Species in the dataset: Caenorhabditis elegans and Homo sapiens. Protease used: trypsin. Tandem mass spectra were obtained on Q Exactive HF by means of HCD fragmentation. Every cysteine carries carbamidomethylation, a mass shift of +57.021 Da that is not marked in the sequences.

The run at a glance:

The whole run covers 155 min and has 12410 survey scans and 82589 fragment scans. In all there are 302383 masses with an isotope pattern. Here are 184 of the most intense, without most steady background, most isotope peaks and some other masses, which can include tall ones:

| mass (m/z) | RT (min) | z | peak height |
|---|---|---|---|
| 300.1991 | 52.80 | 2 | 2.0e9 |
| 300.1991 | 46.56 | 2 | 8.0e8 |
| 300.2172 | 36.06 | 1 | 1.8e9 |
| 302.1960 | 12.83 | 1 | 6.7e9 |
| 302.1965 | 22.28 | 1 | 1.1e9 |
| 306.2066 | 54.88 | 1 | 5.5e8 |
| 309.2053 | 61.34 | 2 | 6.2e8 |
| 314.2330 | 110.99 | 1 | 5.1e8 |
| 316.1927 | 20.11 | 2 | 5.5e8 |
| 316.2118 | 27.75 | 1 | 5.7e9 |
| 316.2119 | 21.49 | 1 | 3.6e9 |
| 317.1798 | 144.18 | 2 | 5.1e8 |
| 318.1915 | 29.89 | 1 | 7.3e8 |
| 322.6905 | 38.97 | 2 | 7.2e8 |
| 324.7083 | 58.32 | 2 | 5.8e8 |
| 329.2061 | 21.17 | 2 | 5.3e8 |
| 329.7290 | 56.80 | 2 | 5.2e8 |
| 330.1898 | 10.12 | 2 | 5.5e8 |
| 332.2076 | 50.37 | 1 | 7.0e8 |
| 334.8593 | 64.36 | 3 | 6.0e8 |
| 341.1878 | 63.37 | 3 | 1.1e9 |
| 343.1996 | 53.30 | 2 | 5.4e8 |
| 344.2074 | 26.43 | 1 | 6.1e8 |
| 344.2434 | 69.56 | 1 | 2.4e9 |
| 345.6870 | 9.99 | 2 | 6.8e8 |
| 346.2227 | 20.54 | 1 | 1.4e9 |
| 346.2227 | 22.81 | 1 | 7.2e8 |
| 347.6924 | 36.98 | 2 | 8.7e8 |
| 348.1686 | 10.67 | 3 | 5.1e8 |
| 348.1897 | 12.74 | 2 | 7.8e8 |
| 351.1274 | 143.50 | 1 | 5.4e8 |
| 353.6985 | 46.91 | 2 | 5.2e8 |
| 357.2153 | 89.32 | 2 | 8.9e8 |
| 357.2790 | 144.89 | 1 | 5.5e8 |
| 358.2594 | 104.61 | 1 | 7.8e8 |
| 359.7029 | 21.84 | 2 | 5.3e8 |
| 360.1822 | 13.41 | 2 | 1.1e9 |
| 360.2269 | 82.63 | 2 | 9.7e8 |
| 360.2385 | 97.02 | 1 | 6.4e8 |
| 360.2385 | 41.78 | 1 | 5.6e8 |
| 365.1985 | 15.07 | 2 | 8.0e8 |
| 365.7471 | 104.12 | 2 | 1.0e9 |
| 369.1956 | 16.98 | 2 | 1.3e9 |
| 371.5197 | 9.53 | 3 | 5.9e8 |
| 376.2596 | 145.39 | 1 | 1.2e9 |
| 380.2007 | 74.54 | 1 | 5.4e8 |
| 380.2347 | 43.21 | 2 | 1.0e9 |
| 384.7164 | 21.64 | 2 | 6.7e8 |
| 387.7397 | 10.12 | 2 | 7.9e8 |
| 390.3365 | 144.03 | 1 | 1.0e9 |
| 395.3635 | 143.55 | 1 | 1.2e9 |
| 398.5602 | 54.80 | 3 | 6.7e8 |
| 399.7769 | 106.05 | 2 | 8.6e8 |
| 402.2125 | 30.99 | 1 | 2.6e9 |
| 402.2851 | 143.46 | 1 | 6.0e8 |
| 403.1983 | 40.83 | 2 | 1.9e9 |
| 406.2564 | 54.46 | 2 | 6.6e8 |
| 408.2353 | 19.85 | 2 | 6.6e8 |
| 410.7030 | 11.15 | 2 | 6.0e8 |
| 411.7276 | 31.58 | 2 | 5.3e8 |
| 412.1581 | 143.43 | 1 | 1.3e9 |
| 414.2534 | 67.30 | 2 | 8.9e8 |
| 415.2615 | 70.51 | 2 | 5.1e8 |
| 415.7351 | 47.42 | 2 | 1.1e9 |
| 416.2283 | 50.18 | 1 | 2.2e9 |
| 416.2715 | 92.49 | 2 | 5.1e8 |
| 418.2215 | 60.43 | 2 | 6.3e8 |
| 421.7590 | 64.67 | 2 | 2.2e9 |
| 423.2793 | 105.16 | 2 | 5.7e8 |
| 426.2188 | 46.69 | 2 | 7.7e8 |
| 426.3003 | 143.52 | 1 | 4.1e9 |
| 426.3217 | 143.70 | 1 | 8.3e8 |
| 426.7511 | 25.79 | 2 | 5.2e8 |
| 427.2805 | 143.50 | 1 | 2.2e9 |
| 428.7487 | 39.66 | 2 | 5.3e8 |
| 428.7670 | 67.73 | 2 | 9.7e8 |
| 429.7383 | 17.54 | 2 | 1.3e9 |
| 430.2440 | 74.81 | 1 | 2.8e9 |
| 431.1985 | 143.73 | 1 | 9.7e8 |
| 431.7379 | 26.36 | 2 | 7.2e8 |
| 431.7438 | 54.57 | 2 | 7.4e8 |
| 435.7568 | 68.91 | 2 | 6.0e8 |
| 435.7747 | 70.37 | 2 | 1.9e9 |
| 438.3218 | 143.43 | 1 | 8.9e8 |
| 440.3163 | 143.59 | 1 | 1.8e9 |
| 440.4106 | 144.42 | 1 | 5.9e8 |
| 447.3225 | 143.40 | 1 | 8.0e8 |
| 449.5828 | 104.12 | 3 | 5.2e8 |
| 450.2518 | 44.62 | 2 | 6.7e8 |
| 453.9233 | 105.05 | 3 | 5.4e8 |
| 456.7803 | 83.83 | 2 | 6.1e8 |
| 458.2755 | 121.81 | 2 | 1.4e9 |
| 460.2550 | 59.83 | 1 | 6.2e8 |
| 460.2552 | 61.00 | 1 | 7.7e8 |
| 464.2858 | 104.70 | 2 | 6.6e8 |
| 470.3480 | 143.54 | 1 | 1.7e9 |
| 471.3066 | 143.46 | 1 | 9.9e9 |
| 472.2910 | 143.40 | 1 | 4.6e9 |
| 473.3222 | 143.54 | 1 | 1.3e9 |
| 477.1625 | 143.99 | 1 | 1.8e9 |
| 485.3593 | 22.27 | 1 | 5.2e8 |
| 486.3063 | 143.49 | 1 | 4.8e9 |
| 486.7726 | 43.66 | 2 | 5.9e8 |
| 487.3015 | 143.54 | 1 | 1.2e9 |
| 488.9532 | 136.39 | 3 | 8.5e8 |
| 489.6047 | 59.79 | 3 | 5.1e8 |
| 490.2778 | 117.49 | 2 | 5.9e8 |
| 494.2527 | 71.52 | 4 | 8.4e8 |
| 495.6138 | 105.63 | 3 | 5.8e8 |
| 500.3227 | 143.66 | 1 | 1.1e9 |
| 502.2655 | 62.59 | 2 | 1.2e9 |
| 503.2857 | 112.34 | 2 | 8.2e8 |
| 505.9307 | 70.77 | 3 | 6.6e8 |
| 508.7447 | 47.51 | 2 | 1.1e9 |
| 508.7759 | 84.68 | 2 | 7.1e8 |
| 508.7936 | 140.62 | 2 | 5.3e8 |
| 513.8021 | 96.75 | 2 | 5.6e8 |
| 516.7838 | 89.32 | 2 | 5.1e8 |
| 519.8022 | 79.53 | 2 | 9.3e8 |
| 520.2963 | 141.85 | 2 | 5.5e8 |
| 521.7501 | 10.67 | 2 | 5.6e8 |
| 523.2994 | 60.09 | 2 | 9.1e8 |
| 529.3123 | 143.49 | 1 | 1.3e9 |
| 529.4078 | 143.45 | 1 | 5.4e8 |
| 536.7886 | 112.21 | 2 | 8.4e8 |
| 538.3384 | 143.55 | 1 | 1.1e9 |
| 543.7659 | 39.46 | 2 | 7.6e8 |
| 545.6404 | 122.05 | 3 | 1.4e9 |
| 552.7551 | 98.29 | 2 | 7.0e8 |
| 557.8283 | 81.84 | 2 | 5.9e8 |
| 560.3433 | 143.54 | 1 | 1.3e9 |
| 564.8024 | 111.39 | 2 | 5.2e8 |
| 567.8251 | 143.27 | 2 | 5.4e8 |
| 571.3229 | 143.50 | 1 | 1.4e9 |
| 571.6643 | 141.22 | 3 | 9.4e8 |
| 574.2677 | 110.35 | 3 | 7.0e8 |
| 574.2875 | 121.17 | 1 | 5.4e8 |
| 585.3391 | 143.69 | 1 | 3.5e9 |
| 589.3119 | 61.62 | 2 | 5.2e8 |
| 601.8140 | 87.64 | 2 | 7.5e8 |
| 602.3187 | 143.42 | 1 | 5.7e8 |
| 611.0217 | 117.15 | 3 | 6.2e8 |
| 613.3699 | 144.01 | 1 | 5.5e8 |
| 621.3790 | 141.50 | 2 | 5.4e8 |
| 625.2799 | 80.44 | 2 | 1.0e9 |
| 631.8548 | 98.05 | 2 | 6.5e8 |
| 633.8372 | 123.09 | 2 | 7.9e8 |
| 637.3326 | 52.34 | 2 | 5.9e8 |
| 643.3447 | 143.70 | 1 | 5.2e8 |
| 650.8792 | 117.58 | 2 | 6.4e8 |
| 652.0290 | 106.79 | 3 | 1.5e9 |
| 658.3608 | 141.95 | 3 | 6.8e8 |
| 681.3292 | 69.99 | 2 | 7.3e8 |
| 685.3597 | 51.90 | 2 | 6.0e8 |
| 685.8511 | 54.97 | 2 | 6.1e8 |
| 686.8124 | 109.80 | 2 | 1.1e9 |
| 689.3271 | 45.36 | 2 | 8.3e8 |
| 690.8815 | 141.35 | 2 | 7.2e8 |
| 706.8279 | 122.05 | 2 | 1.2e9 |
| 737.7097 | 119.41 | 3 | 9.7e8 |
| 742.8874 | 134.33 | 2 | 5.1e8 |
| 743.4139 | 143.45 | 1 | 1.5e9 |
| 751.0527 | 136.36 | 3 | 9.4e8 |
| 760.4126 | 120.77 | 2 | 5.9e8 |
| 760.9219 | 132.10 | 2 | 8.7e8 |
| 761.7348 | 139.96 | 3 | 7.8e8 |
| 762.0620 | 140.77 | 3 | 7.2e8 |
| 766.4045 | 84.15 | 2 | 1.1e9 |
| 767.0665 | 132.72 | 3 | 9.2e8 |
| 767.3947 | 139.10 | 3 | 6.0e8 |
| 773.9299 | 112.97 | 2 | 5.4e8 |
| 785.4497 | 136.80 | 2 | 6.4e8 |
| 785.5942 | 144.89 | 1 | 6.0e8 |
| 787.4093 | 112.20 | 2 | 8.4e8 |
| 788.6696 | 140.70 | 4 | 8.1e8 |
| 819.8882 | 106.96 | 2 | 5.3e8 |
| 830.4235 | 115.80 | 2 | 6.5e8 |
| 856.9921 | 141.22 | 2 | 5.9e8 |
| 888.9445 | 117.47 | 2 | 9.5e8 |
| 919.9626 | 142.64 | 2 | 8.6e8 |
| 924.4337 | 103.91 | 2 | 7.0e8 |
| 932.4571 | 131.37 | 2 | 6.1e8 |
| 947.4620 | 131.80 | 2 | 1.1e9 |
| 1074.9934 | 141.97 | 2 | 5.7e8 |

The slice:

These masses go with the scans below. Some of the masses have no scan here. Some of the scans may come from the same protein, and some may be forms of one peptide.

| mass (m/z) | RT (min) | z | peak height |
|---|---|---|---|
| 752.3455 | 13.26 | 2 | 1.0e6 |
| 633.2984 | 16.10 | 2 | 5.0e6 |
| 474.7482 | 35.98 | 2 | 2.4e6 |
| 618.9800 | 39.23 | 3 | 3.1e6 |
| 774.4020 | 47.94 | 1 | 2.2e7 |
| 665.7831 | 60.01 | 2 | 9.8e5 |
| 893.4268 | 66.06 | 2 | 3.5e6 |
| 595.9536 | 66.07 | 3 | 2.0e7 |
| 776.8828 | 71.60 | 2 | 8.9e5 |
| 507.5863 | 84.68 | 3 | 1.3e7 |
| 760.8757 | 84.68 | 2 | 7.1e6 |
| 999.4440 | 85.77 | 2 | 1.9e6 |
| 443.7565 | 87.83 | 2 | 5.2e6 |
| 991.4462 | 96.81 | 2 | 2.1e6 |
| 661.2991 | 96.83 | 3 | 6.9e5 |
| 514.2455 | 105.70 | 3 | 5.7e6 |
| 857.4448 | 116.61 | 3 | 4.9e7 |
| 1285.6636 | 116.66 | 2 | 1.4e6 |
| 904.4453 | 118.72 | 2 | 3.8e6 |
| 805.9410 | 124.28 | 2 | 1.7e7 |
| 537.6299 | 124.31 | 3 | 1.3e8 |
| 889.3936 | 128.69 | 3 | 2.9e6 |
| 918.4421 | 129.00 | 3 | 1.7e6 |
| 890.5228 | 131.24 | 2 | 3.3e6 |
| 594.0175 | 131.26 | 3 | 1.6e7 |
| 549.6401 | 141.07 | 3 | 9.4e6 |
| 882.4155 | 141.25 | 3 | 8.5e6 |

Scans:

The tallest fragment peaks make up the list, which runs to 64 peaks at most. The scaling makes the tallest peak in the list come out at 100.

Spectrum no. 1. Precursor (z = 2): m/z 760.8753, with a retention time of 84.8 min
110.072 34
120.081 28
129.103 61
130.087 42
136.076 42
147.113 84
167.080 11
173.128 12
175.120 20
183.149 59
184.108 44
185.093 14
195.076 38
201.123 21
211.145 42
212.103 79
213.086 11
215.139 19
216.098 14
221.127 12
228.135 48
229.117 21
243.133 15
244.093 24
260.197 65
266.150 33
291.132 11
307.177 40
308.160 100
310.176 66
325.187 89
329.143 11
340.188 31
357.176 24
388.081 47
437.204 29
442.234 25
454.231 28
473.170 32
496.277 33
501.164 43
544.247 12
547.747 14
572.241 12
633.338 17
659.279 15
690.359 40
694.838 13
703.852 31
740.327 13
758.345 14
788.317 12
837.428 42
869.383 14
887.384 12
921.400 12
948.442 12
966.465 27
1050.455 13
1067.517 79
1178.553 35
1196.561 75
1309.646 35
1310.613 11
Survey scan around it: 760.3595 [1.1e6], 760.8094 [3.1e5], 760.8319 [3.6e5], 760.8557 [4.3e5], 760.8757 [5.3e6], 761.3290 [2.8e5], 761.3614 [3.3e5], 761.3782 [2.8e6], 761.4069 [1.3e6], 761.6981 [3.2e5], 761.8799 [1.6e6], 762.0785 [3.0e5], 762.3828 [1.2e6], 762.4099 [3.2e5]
Best match: NPLETEFGHSVYK [0.99]
Fragment matches:
110.072 imm(H)
120.081 imm(F)
129.103 y1-H2O
130.087 y1-NH3
136.076 imm(Y)
147.113 y1
183.149 internal PL-CO
184.108 a2
195.076 b2-NH3
211.145 internal PL
212.103 b2
215.139 internal LE-CO
243.133 internal LE
307.177 b3-H2O
308.160 b3-NH3
310.176 y2
325.187 b3
340.188 internal PLE
437.204 b4-NH3
454.231 b4
496.277 y4
547.747 b10-H2O++
633.338 y5
690.359 y6
703.852 y12++
837.428 y7
966.465 y8
1067.517 y9
1178.553 y10-H2O
1196.561 y10
1309.646 y11

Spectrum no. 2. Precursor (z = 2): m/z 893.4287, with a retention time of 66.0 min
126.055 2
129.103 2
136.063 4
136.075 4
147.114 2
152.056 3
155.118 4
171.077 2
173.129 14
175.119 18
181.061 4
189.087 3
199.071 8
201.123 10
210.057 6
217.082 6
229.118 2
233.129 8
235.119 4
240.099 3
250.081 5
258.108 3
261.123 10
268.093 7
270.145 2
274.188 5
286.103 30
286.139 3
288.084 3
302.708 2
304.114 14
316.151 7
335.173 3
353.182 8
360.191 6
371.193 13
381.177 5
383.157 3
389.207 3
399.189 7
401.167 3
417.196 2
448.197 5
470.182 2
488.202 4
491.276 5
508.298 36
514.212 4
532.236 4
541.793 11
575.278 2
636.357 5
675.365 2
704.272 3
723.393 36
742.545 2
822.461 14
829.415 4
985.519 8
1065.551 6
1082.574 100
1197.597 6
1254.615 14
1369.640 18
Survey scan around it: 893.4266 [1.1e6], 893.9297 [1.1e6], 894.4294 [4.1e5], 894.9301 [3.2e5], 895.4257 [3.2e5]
Best match: ESSIDGDPYVSQPHVR [0.99]
Fragment matches:
136.075 imm(Y)
173.129 internal SI-CO
175.119 y1
189.087 a2
199.071 b2-H2O
201.123 internal SI
217.082 b2
229.118 internal ID
233.129 internal PY-CO
235.119 internal PH
261.123 internal PY
274.188 y2
286.103 b3-H2O
286.139 internal IDG
288.084 internal DGD
304.114 b3
316.151 internal SID
360.191 internal PYV
399.189 b4-H2O
401.167 internal IDGD
417.196 b4
491.276 y4-NH3
508.298 y4
514.212 b5-H2O
541.793 y9++
575.278 internal PYVSQ
636.357 y5
704.272 b7
723.393 y6
822.461 y7
985.519 y8
1065.551 y9-NH3
1082.574 y9
1197.597 y10
1254.615 y11
1369.640 y12

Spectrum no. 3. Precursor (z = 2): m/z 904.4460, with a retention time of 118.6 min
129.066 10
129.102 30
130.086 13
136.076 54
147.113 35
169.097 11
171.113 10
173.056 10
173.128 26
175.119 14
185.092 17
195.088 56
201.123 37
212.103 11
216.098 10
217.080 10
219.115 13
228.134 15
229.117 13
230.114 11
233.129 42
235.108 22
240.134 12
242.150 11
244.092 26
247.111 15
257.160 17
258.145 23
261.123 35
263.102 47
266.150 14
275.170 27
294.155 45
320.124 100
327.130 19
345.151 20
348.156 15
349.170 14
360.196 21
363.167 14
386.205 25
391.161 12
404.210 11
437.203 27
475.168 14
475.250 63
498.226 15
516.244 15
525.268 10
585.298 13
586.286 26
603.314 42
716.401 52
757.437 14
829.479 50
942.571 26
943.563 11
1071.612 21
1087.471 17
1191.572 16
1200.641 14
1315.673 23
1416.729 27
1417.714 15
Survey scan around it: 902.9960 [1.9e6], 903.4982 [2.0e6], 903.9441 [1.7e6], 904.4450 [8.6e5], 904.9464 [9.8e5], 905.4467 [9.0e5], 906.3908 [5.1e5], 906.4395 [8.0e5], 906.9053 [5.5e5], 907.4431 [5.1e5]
Best match: FDGATDEEILLQAEQK isolated at M+1 [0.99]
Fragment matches:
129.066 internal GA
129.102 y1-H2O
130.086 y1-NH3
147.113 y1
173.056 internal DG
212.103 internal GAT-H2O
217.080 internal TD
230.114 internal GAT
235.108 a2
242.150 internal LQ
244.092 internal DGA
257.160 y2-H2O
258.145 y2-NH3
263.102 b2
275.170 y2
320.124 b3
363.167 a4
386.205 y3-H2O
391.161 b4
404.210 y3
475.168 internal TDEE
475.250 y4
585.298 y5-H2O
586.286 y5-NH3
603.314 y5
716.401 y6
829.479 y7
942.571 y8
1071.612 y9
1200.641 y10
1315.673 y11
1416.729 y12

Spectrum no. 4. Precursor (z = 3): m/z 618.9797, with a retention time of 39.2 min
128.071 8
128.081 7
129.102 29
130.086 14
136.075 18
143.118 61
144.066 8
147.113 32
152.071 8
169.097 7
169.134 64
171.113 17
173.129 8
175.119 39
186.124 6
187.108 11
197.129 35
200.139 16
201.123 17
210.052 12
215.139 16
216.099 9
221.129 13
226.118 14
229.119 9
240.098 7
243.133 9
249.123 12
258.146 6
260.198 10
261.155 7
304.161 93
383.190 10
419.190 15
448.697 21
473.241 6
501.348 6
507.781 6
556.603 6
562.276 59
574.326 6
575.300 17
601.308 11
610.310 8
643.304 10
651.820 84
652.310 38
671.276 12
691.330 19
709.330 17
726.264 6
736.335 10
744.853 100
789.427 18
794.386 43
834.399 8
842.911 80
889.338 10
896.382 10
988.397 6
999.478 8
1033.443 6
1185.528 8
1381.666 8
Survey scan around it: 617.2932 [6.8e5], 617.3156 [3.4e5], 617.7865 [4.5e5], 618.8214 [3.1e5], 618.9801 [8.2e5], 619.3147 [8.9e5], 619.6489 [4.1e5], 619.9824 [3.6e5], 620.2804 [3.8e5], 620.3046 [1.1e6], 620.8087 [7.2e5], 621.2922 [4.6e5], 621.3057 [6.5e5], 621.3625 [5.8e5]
Best match: AVPVADLRHPQHDDER [0.99]
Fragment matches:
143.118 a2
169.134 internal VP-CO
171.113 b2
175.119 y1
197.129 internal VP
201.123 internal DL-CO
226.118 internal PQ
229.119 internal DL
304.161 y2
383.190 internal PVAD
419.190 y3
448.697 y7++
562.276 y14+++
643.304 y10-NH3++
651.820 y10++
671.276 y5
709.330 y11++
736.335 y12-NH3++
744.853 y12++
794.386 y13++
834.399 y14-NH3++
842.911 y14++
896.382 y7
1033.443 y8

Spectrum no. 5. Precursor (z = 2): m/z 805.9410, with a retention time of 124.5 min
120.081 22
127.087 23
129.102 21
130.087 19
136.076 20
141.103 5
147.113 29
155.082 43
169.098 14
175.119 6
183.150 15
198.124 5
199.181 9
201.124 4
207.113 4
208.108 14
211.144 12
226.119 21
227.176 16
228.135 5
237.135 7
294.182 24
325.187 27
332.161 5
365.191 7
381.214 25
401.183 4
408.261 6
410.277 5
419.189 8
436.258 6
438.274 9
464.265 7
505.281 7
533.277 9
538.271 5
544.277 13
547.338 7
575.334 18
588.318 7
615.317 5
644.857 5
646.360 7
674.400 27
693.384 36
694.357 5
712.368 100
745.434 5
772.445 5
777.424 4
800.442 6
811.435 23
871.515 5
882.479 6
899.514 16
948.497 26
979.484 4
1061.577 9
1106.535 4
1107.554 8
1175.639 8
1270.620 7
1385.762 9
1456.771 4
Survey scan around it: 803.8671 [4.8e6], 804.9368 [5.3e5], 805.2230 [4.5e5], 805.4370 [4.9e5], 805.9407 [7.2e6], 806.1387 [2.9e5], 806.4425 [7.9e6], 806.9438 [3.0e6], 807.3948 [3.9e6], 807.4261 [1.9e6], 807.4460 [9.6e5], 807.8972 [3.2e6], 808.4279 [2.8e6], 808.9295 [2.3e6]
Best match: GPAPLNLHVPAYSFK [0.99]
Fragment matches:
120.081 imm(F)
127.087 a2
129.102 y1-H2O
130.087 y1-NH3
136.076 imm(Y)
141.103 internal PA-CO
147.113 y1
155.082 b2
169.098 internal PA
183.150 internal PL-CO
198.124 a3
208.108 b3-H2O
211.144 internal PL
226.119 b3
228.135 internal LN
237.135 internal HV
294.182 y2
325.187 internal PLN
332.161 internal PAY
365.191 internal NLH
381.214 y3
408.261 a5
436.258 b5
438.274 internal PLNL
464.265 internal NLHV
533.277 b6-NH3
544.277 y4
575.334 internal PLNLH
588.318 y10++
615.317 y5
644.857 y11++
646.360 b7-NH3
674.400 internal PLNLHV
693.384 y12++
694.357 y6-H2O
712.368 y6
772.445 a8
777.424 y14++
800.442 b8
811.435 y7
871.515 a9
882.479 b9-NH3
899.514 b9
948.497 y8
1061.577 y9
1385.762 y12

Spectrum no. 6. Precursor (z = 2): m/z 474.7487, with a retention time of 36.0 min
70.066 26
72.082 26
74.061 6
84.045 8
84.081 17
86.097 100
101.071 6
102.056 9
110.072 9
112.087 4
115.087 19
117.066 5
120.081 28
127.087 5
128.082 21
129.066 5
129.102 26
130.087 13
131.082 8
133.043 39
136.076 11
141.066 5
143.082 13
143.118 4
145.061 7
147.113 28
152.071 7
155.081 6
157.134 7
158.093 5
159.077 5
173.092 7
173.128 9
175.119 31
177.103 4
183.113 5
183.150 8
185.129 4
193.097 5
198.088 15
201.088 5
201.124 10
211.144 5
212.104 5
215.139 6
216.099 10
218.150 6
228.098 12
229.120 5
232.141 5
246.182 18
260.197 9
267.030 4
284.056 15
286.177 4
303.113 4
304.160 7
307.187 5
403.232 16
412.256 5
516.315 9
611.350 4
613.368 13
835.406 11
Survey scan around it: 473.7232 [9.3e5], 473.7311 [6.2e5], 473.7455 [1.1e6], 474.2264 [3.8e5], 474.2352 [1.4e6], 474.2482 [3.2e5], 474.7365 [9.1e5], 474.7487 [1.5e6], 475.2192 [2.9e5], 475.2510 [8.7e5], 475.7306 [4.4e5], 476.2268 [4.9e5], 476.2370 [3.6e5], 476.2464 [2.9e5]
Best match: ISEETELK [0.98]
Fragment matches:
74.061 imm(T)
84.045 imm(E-H2O)
84.081 imm(K-NH3)
86.097 imm(L/I)
102.056 imm(E)
129.102 y1-H2O
130.087 y1-NH3
147.113 y1
173.128 a2
183.113 b2-H2O
201.124 b2
260.197 y2
835.406 y7

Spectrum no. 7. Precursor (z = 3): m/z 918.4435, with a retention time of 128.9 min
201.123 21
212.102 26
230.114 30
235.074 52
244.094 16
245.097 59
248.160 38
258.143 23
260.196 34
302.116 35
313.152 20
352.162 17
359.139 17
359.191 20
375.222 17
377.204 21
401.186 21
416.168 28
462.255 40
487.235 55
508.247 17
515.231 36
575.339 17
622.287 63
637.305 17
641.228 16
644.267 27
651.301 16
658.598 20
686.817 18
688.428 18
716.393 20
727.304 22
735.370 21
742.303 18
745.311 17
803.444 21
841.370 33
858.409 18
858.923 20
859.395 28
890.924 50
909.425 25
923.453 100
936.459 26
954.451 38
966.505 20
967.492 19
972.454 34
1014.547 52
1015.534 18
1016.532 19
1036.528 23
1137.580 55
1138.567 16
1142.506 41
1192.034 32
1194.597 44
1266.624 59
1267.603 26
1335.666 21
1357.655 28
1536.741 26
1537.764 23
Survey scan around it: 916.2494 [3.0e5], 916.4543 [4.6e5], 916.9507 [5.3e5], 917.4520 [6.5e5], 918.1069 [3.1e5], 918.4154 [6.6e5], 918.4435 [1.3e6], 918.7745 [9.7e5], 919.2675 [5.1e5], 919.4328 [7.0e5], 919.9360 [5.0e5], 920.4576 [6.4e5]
Best match: TQGEADGTVLPM(+15.99)GGGVETISTINMETK isolated at M+1 [0.90] / TQGEADGTVLP(+15.99)MGGGVETISTINMETK isolated at M+1 [0.10]
Same sequence; the site is what is uncertain.
Fragment matches, taking the likeliest candidate:
212.102 b2-H2O
230.114 b2
244.094 internal ADG
248.160 y2
258.143 internal GTV
302.116 internal PM(+15.99)G
359.139 internal PM(+15.99)GG
359.191 y3-H2O
377.204 y3
508.247 y4
515.231 internal PM(+15.99)GGGV
622.287 y5
735.370 y6
742.303 b8-H2O
841.370 b9-H2O
858.923 y17-CH4SO++
890.924 y17++
923.453 y8
954.451 b10-H2O
972.454 b10
1036.528 y9
1137.580 y10
1266.624 y11
1536.741 y15

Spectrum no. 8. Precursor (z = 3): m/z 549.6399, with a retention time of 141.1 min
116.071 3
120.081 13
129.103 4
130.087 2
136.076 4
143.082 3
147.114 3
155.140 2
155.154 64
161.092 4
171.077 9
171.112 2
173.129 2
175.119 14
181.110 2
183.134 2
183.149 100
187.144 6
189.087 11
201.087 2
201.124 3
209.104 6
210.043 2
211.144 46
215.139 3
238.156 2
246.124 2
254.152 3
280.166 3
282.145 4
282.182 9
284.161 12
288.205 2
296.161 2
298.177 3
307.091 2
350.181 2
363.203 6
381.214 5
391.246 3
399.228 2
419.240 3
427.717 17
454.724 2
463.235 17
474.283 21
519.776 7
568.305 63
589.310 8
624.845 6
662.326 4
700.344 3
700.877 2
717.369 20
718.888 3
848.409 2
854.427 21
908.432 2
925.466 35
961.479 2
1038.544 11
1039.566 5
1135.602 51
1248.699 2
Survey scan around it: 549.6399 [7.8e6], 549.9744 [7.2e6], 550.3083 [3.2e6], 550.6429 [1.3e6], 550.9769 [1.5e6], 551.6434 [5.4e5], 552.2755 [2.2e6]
Best match: no confident match

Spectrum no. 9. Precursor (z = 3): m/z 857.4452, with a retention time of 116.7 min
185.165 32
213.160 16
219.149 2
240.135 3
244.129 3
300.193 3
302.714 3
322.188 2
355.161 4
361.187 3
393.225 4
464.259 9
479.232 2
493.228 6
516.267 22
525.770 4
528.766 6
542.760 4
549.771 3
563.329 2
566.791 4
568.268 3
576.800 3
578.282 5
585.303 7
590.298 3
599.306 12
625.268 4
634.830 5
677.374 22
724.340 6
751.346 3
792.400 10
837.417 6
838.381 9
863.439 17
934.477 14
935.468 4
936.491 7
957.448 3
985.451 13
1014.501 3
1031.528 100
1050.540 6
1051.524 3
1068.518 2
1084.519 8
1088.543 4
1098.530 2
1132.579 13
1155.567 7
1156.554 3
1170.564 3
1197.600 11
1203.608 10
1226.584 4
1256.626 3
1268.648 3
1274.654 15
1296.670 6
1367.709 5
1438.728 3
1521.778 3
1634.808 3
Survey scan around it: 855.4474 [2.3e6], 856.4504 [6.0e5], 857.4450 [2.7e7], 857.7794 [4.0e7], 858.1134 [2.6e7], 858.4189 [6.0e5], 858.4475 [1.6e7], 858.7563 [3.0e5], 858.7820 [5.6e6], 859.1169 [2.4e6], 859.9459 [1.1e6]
Best match: VISGSQQHVNFVAATPAADNVAAFR [0.99]
Fragment matches:
185.165 a2
213.160 b2
240.135 internal PAA
244.129 internal AAT
300.193 b3
322.188 y2
355.161 internal PAAD
361.187 internal VNF
393.225 y3
464.259 y4
516.267 y10++
525.770 b10++
563.329 y5
566.791 y11++
590.298 b11-H2O++
599.306 b11++
677.374 y6
792.400 y7
837.417 b8
863.439 y8
934.477 y9
936.491 b9
1014.501 y10-NH3
1031.528 y10
1050.540 b10
1132.579 y11
1197.600 b11
1203.608 y12
1274.654 y13
1296.670 b12
1367.709 b13
1521.778 b15-H2O

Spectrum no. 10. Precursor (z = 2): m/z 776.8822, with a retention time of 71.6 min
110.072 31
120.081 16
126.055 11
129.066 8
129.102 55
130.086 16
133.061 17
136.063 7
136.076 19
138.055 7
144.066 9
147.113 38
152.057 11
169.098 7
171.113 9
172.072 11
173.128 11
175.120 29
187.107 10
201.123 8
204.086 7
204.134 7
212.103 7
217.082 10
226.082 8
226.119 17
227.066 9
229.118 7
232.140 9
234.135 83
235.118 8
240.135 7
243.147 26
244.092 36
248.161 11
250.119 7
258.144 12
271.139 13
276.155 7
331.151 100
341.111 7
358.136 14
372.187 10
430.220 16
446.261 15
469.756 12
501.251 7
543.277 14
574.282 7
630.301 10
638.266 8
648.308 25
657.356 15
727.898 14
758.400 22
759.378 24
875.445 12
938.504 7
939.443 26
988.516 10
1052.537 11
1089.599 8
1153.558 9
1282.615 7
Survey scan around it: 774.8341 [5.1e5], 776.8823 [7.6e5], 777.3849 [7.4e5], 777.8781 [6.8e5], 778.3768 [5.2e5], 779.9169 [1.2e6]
Best match: GGGVETISTINM(+15.99)ETK [0.90]
Fragment matches:
129.102 y1-H2O
130.086 y1-NH3
147.113 y1
172.072 b3
243.147 a4
248.161 y2
271.139 b4
574.282 y5-CH4SO
875.445 y8-CH4SO
939.443 y8
1052.537 y9
1153.558 y10
1282.615 y11

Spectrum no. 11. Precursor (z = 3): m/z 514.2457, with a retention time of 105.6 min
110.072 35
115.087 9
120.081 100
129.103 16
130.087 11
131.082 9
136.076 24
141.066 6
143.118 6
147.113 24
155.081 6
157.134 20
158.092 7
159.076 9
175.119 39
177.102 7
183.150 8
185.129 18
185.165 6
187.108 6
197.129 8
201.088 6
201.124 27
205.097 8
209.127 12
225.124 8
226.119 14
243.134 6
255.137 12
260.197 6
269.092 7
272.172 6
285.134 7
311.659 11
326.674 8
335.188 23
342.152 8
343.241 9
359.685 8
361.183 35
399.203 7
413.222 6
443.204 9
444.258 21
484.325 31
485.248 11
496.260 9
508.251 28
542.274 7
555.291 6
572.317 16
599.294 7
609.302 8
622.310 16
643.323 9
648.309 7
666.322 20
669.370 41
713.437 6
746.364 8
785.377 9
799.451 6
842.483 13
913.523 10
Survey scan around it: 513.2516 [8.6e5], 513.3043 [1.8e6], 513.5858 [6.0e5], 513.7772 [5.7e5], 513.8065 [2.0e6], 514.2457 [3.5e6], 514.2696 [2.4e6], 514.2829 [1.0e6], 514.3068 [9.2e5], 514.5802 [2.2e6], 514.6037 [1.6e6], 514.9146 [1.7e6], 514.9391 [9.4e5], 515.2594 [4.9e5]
Best match: TGFHVGFEGTFGER [0.99]
Fragment matches:
110.072 imm(H)
120.081 imm(F)
131.082 a2
141.066 b2-H2O
158.092 y1-NH3
159.076 b2
175.119 y1
361.183 y3
443.204 b4
508.251 y4
542.274 b5
599.294 b6
609.302 y5
648.309 y6-H2O
666.322 y6
746.364 b7
Probable co-eluting peptide: FGPPPFASAPQTAPR, 3+, precursor 514.27. Ions: b2 205.097, y2 272.172, b4 399.203, y4 444.258, b5 496.260, y5 572.317, b6 643.323, y6 669.370

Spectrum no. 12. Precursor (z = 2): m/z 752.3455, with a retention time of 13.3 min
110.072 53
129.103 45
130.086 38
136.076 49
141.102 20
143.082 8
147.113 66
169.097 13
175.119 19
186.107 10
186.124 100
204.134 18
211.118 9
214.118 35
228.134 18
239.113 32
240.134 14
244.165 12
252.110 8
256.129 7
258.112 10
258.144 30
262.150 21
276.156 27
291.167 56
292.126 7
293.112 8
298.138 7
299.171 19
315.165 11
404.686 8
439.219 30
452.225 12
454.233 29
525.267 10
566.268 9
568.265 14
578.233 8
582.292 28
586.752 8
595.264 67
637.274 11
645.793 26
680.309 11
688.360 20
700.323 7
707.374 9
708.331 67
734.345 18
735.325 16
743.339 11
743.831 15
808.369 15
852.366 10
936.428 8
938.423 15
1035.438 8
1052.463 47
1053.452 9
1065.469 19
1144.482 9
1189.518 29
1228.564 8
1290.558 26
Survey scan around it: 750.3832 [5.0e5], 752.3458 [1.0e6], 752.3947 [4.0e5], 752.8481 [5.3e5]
Best match: NVTHNNQQEYEK [0.99]
Fragment matches:
110.072 imm(H)
129.103 y1-H2O
130.086 y1-NH3
136.076 imm(Y)
147.113 y1
186.124 a2
211.118 internal TH-CO
214.118 b2
239.113 internal TH
252.110 internal HN
258.144 y2-H2O
276.156 y2
293.112 internal EY
298.138 b3-NH3
315.165 b3
404.686 b7++
439.219 y3
452.225 b4
566.268 b5
568.265 y4
586.752 y9-NH3++
595.264 y9++
637.274 y10-NH3++
645.793 y10++
680.309 b6
743.339 p-H2O++
743.831 p-NH3++
808.369 b7
936.428 b8
938.423 y7
1035.438 y8-NH3
1052.463 y8
1065.469 b9
1189.518 y9
1290.558 y10

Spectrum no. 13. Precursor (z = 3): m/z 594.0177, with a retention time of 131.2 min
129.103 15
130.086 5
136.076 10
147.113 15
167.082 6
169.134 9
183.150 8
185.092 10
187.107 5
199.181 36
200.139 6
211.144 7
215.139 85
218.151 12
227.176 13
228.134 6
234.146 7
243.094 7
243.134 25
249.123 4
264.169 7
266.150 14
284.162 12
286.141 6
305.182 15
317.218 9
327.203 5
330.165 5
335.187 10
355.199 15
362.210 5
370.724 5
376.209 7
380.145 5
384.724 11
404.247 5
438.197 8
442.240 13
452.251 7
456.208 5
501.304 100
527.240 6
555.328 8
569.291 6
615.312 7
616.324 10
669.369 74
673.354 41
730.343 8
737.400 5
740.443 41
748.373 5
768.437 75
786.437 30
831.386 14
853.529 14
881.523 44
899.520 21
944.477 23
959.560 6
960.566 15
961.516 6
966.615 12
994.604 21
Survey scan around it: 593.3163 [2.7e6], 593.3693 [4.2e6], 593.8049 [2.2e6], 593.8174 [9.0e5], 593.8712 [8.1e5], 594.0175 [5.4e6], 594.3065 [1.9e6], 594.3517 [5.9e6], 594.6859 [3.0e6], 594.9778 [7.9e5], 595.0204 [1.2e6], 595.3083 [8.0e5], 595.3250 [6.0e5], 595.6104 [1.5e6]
Best match: LRGDINVLLIGDPSVAK [0.99]
Fragment matches:
129.103 y1-H2O
130.086 y1-NH3
147.113 y1
167.082 internal PS-H2O
185.092 internal PS
187.107 internal SV
199.181 internal LL-CO
200.139 y2-H2O
218.151 y2
227.176 internal LL
228.134 internal IN
266.150 internal PSV-H2O
284.162 internal PSV
286.141 internal GDI
317.218 y3
327.203 internal INV
335.187 b6++
355.199 internal PSVA
376.209 b7-NH3++
384.724 b7++
404.247 y4
442.240 b4
501.304 y5
555.328 b5
616.324 y6
669.369 b6
673.354 y7
740.443 a7
768.437 b7
786.437 y8
853.529 a8
881.523 b8
899.520 y9
966.615 a9
994.604 b9

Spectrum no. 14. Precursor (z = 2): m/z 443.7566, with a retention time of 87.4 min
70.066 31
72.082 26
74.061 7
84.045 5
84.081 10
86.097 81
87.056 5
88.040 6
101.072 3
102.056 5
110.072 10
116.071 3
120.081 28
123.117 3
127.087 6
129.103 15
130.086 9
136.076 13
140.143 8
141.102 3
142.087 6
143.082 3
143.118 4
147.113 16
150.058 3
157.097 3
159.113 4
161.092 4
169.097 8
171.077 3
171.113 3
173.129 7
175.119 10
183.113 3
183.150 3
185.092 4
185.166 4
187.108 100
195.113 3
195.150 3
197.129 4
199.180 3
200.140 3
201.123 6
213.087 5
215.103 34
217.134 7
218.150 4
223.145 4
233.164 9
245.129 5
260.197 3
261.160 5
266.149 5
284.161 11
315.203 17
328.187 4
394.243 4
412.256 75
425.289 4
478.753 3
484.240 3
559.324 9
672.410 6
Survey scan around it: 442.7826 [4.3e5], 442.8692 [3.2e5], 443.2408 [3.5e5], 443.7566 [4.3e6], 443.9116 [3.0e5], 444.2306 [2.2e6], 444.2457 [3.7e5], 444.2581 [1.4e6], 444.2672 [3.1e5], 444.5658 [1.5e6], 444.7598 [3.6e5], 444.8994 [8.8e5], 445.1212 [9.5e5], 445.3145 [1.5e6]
Best match: DVLFPPAK [0.99]
Fragment matches:
70.066 imm(P)
72.082 imm(V)
84.081 imm(K-NH3)
86.097 imm(L/I)
88.040 a1
120.081 imm(F)
129.103 y1-H2O
130.086 y1-NH3
141.102 internal PA-CO
147.113 y1
169.097 internal PA
187.108 a2
195.113 internal PP
200.140 y2-H2O
201.123 y2-NH3
215.103 b2
217.134 internal FP-CO
218.150 y2
233.164 internal LF-CO
245.129 internal FP
261.160 internal LF
266.149 internal PPA
315.203 y3
328.187 b3
394.243 y4-H2O
412.256 y4
559.324 y5
672.410 y6

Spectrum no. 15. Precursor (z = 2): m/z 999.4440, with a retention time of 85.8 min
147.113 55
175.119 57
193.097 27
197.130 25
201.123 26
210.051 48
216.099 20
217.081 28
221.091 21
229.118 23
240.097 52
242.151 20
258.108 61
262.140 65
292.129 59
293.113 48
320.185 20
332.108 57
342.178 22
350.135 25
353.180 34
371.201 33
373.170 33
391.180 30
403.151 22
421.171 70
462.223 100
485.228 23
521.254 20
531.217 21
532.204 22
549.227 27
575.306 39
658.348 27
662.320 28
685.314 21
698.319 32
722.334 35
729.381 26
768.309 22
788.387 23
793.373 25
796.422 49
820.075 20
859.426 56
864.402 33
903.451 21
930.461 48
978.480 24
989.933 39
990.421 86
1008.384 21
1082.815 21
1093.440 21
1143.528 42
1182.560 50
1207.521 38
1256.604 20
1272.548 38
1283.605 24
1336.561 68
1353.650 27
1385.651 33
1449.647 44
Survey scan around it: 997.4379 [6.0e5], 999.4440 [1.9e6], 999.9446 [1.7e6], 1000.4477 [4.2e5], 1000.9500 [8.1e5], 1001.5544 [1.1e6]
Best match: AGYEQLENDNAAM(+15.99)IAEDK [0.99]
Fragment matches:
147.113 y1
262.140 y2
292.129 b3
350.135 internal GYE
373.170 y3-H2O
391.180 y3
421.171 b4
462.223 y4
531.217 b5-H2O
532.204 b5-NH3
549.227 b5
575.306 y5
662.320 b6
722.334 y6
793.373 y7
864.402 y8
990.421 p-H2O++
1143.528 y11-CH4SO
1207.521 y11
1336.561 y12
1385.651 y13-CH4SO
1449.647 y13

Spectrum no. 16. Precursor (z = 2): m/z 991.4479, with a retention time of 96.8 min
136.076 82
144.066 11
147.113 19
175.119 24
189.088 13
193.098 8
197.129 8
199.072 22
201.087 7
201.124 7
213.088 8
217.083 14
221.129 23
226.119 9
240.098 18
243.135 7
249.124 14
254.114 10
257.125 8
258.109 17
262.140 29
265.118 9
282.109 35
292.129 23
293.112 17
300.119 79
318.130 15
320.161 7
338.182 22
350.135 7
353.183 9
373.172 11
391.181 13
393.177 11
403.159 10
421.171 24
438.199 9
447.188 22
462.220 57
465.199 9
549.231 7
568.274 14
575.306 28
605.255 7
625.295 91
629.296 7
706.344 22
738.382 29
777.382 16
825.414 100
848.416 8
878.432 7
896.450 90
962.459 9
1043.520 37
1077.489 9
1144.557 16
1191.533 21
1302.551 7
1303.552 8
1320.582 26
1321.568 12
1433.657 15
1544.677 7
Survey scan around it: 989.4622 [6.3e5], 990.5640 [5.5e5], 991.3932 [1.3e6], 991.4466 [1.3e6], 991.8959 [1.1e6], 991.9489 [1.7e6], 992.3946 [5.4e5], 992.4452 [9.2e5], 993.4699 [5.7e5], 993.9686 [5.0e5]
Against scan 15, this peptide measures about 15.99 Da lighter. Shared peaks include scan 15's b3, b4, b5, y1, y2, y3, y4 and y5. Moved by the same mass: scan 15's y6 to 706.344, y7 to 777.382, y8 to 848.416, y11 to 1191.533, y12 to 1320.582.
Best match: AGYEQLENDNAAMIAEDK [0.99]
Fragment matches:
136.076 imm(Y)
147.113 y1
257.125 internal NAA
262.140 y2
292.129 b3
350.135 internal GYE
373.172 y3-H2O
391.181 y3
393.177 a4
403.159 b4-H2O
421.171 b4
462.220 y4
549.231 b5
575.306 y5
706.344 y6
777.382 y7
848.416 y8
962.459 y9
1077.489 y10
1191.533 y11
1303.552 y12-NH3
1320.582 y12
1433.657 y13
1544.677 y14-NH3

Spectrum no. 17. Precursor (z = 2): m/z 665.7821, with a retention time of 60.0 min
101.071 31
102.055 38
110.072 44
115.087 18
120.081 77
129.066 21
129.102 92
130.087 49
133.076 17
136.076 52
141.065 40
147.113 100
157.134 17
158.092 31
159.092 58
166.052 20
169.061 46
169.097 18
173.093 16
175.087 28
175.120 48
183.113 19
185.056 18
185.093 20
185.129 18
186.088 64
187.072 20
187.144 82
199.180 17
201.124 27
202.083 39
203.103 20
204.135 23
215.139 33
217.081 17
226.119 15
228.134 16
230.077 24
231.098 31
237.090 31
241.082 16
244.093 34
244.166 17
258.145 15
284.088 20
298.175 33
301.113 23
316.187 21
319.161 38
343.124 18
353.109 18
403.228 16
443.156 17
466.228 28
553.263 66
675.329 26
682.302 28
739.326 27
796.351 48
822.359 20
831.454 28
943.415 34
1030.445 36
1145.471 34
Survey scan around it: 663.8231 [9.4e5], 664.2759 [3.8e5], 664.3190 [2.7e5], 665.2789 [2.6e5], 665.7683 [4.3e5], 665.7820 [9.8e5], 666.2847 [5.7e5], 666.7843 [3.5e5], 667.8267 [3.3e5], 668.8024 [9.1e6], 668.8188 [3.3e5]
Best match: ANDSFNESFGDK [0.99]
Fragment matches:
102.055 imm(E)
120.081 imm(F)
129.102 y1-H2O
130.087 y1-NH3
147.113 y1
158.092 a2
169.061 b2-NH3
186.088 b2
284.088 b3-NH3
301.113 b3
319.161 y3
466.228 y4
553.263 y5
682.302 y6
796.351 y7
943.415 y8
1030.445 y9
1145.471 y10

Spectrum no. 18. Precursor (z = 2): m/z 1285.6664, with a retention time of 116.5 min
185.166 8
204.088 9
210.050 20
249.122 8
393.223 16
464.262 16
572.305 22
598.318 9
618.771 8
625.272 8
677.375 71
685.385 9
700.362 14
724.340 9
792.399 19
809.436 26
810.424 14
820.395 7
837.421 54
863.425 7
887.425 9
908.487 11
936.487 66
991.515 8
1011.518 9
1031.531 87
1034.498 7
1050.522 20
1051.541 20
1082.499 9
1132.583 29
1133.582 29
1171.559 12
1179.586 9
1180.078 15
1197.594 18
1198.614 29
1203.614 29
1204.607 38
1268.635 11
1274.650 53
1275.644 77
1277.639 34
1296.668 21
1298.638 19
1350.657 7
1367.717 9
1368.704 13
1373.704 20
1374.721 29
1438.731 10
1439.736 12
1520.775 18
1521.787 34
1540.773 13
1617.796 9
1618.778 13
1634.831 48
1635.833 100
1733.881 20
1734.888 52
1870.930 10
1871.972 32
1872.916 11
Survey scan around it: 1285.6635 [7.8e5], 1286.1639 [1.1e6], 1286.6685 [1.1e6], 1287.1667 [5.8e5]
Same neutral mass as scan 9, at another charge and at about the same time. Recurring here: scan 9's y4, y6, y7, y8, y10, y11, y12 and y13.
Best match: VISGSQQHVNFVAATPAADNVAAFR [0.99]
Fragment matches:
185.166 a2
393.223 y3
464.262 y4
572.305 b6
677.375 y6
700.362 b7
792.399 y7
810.424 b16-NH3++
820.395 b8-NH3
837.421 b8
863.425 y8
936.487 b9
991.515 y19-NH3++
1031.531 y10
1050.522 b10
1132.583 y11
1133.582 y11 isotope
1179.586 y23++
1180.078 y23++ isotope
1197.594 b11
1198.614 b24++
1203.614 y12
1204.607 y12 isotope
1274.650 y13
1275.644 y13 isotope
1296.668 b12
1350.657 b13-NH3
1367.717 b13
1373.704 y14
1438.731 b14
1439.736 b14 isotope
1520.775 y15
1521.787 b15-H2O
1617.796 y16-NH3
1634.831 y16
1733.881 y17
1870.930 y18

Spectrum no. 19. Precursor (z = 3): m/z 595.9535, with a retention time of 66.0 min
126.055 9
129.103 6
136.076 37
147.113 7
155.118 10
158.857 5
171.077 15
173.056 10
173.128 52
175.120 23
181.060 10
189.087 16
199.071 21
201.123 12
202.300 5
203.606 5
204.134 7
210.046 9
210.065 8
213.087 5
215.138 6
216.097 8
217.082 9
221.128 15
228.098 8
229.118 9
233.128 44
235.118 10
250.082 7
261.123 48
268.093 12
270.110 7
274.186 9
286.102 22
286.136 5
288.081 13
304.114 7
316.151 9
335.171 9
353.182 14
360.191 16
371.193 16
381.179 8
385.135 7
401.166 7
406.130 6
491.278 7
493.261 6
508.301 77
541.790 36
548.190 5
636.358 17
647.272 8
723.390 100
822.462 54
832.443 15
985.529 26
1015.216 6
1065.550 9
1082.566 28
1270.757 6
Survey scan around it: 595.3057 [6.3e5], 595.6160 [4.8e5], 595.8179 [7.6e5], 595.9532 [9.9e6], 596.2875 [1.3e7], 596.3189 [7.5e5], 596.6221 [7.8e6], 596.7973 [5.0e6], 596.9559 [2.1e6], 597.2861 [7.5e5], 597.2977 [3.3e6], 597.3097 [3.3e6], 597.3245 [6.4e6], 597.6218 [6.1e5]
The same neutral mass as scan 2, in a different charge state and at about the same time. Recurring here: scan 2's y2, y4, y5, y6, y7, y8, y9 and y9++.
Best match: ESSIDGDPYVSQPHVR [0.99]
Fragment matches:
136.076 imm(Y)
173.056 internal DG
173.128 internal SI-CO
175.120 y1
189.087 a2
199.071 b2-H2O
201.123 internal SI
213.087 internal DP
216.097 internal SQ
217.082 b2
229.118 internal ID
233.128 internal PY-CO
235.118 internal PH
261.123 internal PY
270.110 internal GDP
274.186 y2
286.102 b3-H2O
288.081 internal DGD
304.114 b3
316.151 internal SID
360.191 internal PYV
385.135 internal DGDP
401.166 internal IDGD
491.278 y4-NH3
493.261 y8++
508.301 y4
541.790 y9++
636.358 y5
723.390 y6
822.462 y7
985.529 y8
1065.550 y9-NH3
1082.566 y9

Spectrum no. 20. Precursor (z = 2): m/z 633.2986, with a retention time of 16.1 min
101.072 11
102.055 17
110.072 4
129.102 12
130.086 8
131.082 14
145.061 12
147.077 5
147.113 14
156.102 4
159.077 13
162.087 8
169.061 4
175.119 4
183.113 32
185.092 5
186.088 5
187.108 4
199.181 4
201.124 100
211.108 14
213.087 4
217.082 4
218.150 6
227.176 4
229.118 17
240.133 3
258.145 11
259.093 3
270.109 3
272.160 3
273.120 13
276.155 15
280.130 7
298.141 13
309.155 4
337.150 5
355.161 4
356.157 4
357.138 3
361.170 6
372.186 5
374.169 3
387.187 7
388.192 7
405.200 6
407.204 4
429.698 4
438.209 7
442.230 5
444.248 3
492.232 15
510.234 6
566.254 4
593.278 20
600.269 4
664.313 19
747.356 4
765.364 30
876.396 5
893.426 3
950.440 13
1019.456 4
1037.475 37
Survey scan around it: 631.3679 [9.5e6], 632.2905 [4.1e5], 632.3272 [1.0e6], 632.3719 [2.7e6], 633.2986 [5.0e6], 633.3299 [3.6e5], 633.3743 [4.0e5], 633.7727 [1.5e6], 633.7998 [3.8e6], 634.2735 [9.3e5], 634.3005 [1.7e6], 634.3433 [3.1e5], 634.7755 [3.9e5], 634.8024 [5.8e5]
Best match: EVSGQTATSEEK [0.99]
Fragment matches:
101.072 imm(Q)
102.055 a1
129.102 y1-H2O
130.086 y1-NH3
145.061 internal SG
147.113 y1
186.088 internal GQ
187.108 internal VS
201.124 a2
211.108 b2-H2O
217.082 internal SE
229.118 b2
258.145 y2-H2O
259.093 internal EE
273.120 internal SGQ
276.155 y2
298.141 b3-H2O
355.161 b4-H2O
361.170 internal TATS
372.186 internal VSGQ
374.169 internal SGQT
387.187 y3-H2O
405.200 y3
438.209 y8-H2O++
492.232 y4
510.234 y10-H2O++
593.278 y5
664.313 y6
747.356 y7-H2O
765.364 y7
876.396 y8-NH3
893.426 y8
950.440 y9
1019.456 y10-H2O
1037.475 y10

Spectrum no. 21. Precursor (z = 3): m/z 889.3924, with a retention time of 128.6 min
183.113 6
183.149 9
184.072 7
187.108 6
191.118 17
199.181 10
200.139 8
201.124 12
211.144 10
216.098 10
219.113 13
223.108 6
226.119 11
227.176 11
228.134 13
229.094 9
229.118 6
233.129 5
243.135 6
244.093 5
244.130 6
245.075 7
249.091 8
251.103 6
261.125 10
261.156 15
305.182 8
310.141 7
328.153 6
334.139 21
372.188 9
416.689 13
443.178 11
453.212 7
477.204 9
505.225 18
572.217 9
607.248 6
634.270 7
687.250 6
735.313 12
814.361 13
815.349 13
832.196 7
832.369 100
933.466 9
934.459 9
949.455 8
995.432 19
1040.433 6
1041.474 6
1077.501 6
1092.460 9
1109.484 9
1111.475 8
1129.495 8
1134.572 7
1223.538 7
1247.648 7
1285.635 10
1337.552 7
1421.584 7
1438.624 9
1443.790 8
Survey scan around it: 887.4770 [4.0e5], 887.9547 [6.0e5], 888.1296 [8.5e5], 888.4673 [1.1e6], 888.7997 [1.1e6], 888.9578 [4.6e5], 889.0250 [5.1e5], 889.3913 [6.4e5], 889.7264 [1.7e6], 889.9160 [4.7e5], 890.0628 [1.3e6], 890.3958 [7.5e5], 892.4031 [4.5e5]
Best match: FADFTM(+15.99)LDTAVTNNNYPTEDENK [0.99]
Fragment matches:
183.113 internal VT-H2O
191.118 a2
201.124 internal VT
216.098 internal TN
219.113 b2
229.094 internal NN
229.118 internal LD
244.093 internal EN
244.130 y2-NH3
245.075 internal ED
249.091 internal TM(+15.99)
261.125 internal M(+15.99)L
261.156 y2
310.141 internal PTE-H2O
328.153 internal PTE
334.139 b3
372.188 y3-H2O
416.689 y7++
443.178 internal PTED
477.204 internal TM(+15.99)LD
505.225 y4
572.217 internal PTEDE
634.270 y5
735.313 y6
814.361 y7-H2O
815.349 y7-NH3
832.369 y7
995.432 y8
1040.433 b9-H2O
1092.460 y9-NH3
1109.484 y9
1111.475 b10-H2O
1129.495 b10
1223.538 y10
1337.552 y11
1421.584 y12-NH3
1438.624 y12

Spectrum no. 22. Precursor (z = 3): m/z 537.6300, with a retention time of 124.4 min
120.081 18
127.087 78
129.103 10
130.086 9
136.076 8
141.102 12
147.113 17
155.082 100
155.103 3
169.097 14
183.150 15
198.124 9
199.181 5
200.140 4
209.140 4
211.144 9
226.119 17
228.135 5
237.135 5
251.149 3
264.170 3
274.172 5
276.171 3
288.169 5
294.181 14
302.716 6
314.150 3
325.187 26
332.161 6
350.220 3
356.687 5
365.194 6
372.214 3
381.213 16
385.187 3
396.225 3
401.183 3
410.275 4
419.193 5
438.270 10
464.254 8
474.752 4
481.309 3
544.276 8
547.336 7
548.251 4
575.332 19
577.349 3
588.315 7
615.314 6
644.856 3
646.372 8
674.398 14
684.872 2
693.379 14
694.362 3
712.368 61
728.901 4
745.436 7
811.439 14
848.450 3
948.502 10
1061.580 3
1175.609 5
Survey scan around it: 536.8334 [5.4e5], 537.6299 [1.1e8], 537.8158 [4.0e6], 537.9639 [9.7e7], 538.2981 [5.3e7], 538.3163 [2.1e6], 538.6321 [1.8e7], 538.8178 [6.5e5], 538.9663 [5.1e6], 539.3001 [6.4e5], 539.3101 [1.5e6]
Same neutral mass as scan 5, at another charge and at about the same time. Recurring here: scan 5's y5, y6, y7, y8, y9, y10++, y11++ and y12++.
Best match: GPAPLNLHVPAYSFK [0.99]
Fragment matches:
120.081 imm(F)
127.087 a2
129.103 y1-H2O
130.086 y1-NH3
136.076 imm(Y)
141.102 internal PA-CO
147.113 y1
155.082 b2
169.097 internal PA
183.150 internal PL-CO
198.124 a3
200.140 internal LN-CO
209.140 internal HV-CO
211.144 internal PL
226.119 b3
228.135 internal LN
237.135 internal HV
251.149 internal LH
276.171 y2-H2O
294.181 y2
325.187 internal PLN
332.161 internal PAY
350.220 internal LHV
356.687 y6++
365.194 internal NLH
381.213 y3
396.225 internal APLN
419.193 internal PAYS
438.270 internal PLNL
474.752 y8++
544.276 y4
575.332 internal PLNLH
588.315 y10++
615.314 y5
644.856 y11++
674.398 internal PLNLHV
684.872 y12-NH3++
693.379 y12++
694.362 y6-H2O
712.368 y6
728.901 y13++
811.439 y7
948.502 y8
1061.580 y9

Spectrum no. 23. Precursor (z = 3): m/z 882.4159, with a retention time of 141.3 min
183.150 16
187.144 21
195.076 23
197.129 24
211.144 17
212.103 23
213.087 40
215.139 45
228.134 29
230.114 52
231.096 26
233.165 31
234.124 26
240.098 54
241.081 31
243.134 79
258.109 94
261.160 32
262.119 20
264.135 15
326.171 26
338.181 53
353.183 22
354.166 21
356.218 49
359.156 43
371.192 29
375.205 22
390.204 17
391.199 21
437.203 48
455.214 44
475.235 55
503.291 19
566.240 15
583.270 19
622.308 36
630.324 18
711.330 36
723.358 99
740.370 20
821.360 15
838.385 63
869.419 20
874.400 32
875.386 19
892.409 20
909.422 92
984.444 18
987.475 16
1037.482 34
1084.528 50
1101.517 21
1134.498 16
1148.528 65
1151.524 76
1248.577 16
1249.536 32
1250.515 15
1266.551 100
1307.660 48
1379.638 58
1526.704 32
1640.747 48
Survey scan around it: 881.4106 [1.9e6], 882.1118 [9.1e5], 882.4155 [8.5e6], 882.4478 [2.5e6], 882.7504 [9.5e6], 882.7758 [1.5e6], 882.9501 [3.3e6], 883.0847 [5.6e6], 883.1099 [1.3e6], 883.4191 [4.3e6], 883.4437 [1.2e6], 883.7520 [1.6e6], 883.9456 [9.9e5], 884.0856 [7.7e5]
Best match: QEITEQYLNFLDNQADTFHYR [0.99]
Fragment matches:
187.144 internal IT-CO
197.129 internal IT-H2O
213.087 internal TE-H2O
215.139 internal IT
228.134 internal LN
230.114 a2
231.096 internal TE
233.165 internal FL-CO
234.124 internal NF-CO
240.098 b2-H2O
241.081 b2-NH3
243.134 internal EI
258.109 b2
261.160 internal FL
262.119 internal NF
338.181 y2
353.183 b3-H2O
354.166 b3-NH3
359.156 internal TEQ
371.192 b3
375.205 internal LNF
391.199 internal YLN
455.214 y7++
583.270 b5-H2O
622.308 y4
711.330 b6-H2O
723.358 y5
821.360 y6-NH3
838.385 y6
874.400 b7-H2O
875.386 b7-NH3
892.409 b7
909.422 y7
987.475 b8-H2O
1037.482 y8
1101.517 b9-H2O
1134.498 y9-NH3
1151.524 y9
1266.551 y10
1379.638 y11
1526.704 y12
1640.747 y13

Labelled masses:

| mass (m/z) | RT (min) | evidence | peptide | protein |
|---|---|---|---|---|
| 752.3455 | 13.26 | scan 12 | NVTHNNQQEYEK | wdr-4 |
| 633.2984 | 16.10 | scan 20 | EVSGQTATSEEK | psmd-9 |
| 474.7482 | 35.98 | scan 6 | ISEETELK | wdr-4 |
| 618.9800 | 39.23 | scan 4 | AVPVADLRHPQHDDER | isp-1 |
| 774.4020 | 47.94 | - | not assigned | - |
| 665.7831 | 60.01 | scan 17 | ANDSFNESFGDK | Telomere_reg-2 domain-containing protein (O01756) |
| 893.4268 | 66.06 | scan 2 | ESSIDGDPYVSQPHVR | lem-2 |
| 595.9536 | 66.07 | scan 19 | ESSIDGDPYVSQPHVR | lem-2 |
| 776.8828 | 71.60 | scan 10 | GGGVETISTINM(+15.99)ETK | mcm-3 |
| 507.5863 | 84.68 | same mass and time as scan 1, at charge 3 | NPLETEFGHSVYK | mcm-3 |
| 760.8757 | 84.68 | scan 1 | NPLETEFGHSVYK | mcm-3 |
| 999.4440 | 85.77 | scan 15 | AGYEQLENDNAAM(+15.99)IAEDK | mcm-3 |
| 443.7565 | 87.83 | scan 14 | DVLFPPAK | lem-2 |
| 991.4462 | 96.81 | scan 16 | AGYEQLENDNAAMIAEDK | mcm-3 |
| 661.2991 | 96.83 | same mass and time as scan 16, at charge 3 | AGYEQLENDNAAMIAEDK | mcm-3 |
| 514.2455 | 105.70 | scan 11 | TGFHVGFEGTFGER | mcm-3 |
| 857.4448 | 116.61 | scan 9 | VISGSQQHVNFVAATPAADNVAAFR | isp-1 |
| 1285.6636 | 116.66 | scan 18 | VISGSQQHVNFVAATPAADNVAAFR | isp-1 |
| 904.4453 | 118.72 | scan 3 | FDGATDEEILLQAEQK isolated at M+1 | Telomere_reg-2 domain-containing protein (O01756) |
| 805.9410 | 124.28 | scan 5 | GPAPLNLHVPAYSFK | isp-1 |
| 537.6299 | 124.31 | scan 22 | GPAPLNLHVPAYSFK | isp-1 |
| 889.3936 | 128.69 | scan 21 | FADFTM(+15.99)LDTAVTNNNYPTEDENK | mcm-3 |
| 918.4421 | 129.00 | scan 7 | TQGEADGTVLPM(+15.99)GGGVETISTINMETK isolated at M+1 (site uncertain) | mcm-3 |
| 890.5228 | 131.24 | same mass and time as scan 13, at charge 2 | LRGDINVLLIGDPSVAK | mcm-3 |
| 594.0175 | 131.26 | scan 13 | LRGDINVLLIGDPSVAK | mcm-3 |
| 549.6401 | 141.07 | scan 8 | not assigned | - |
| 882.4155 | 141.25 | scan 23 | QEITEQYLNFLDNQADTFHYR | mcm-3 |

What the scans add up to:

- Scans 1, 7, 10, 11, 13, 15, 16, 21 and 23: 8 peptides of DNA replication licensing factor MCM3 (mcm-3, Q9XVR7). These scans cover residues 19-39, 101-114, 164-199, 338-354, 512-538 and 791-808 of its 812 residues.
- Scans 2, 14 and 19: 2 peptides of LEM protein 2 (lem-2, Q9XTB5). These scans cover residues 427-450 of its 500 residues.
- Scans 3 and 17: 2 peptides of Telomere_reg-2 domain-containing protein (CELE_F55A12.5, O01756). These scans cover residues 20-31 and 734-749 of its 835 residues.
- Scans 4, 5, 9, 18 and 22: 3 peptides of Cytochrome b-c1 complex subunit Rieske, mitochondrial (isp-1, O44512). These scans cover residues 14-38, 190-205 and 253-267 of its 276 residues.
- Scans 6 and 12: 2 peptides of tRNA (guanine-N(7)-)-methyltransferase non-catalytic subunit (wdr-4, Q23232). These scans cover residues 24-31 and 344-355 of its 388 residues.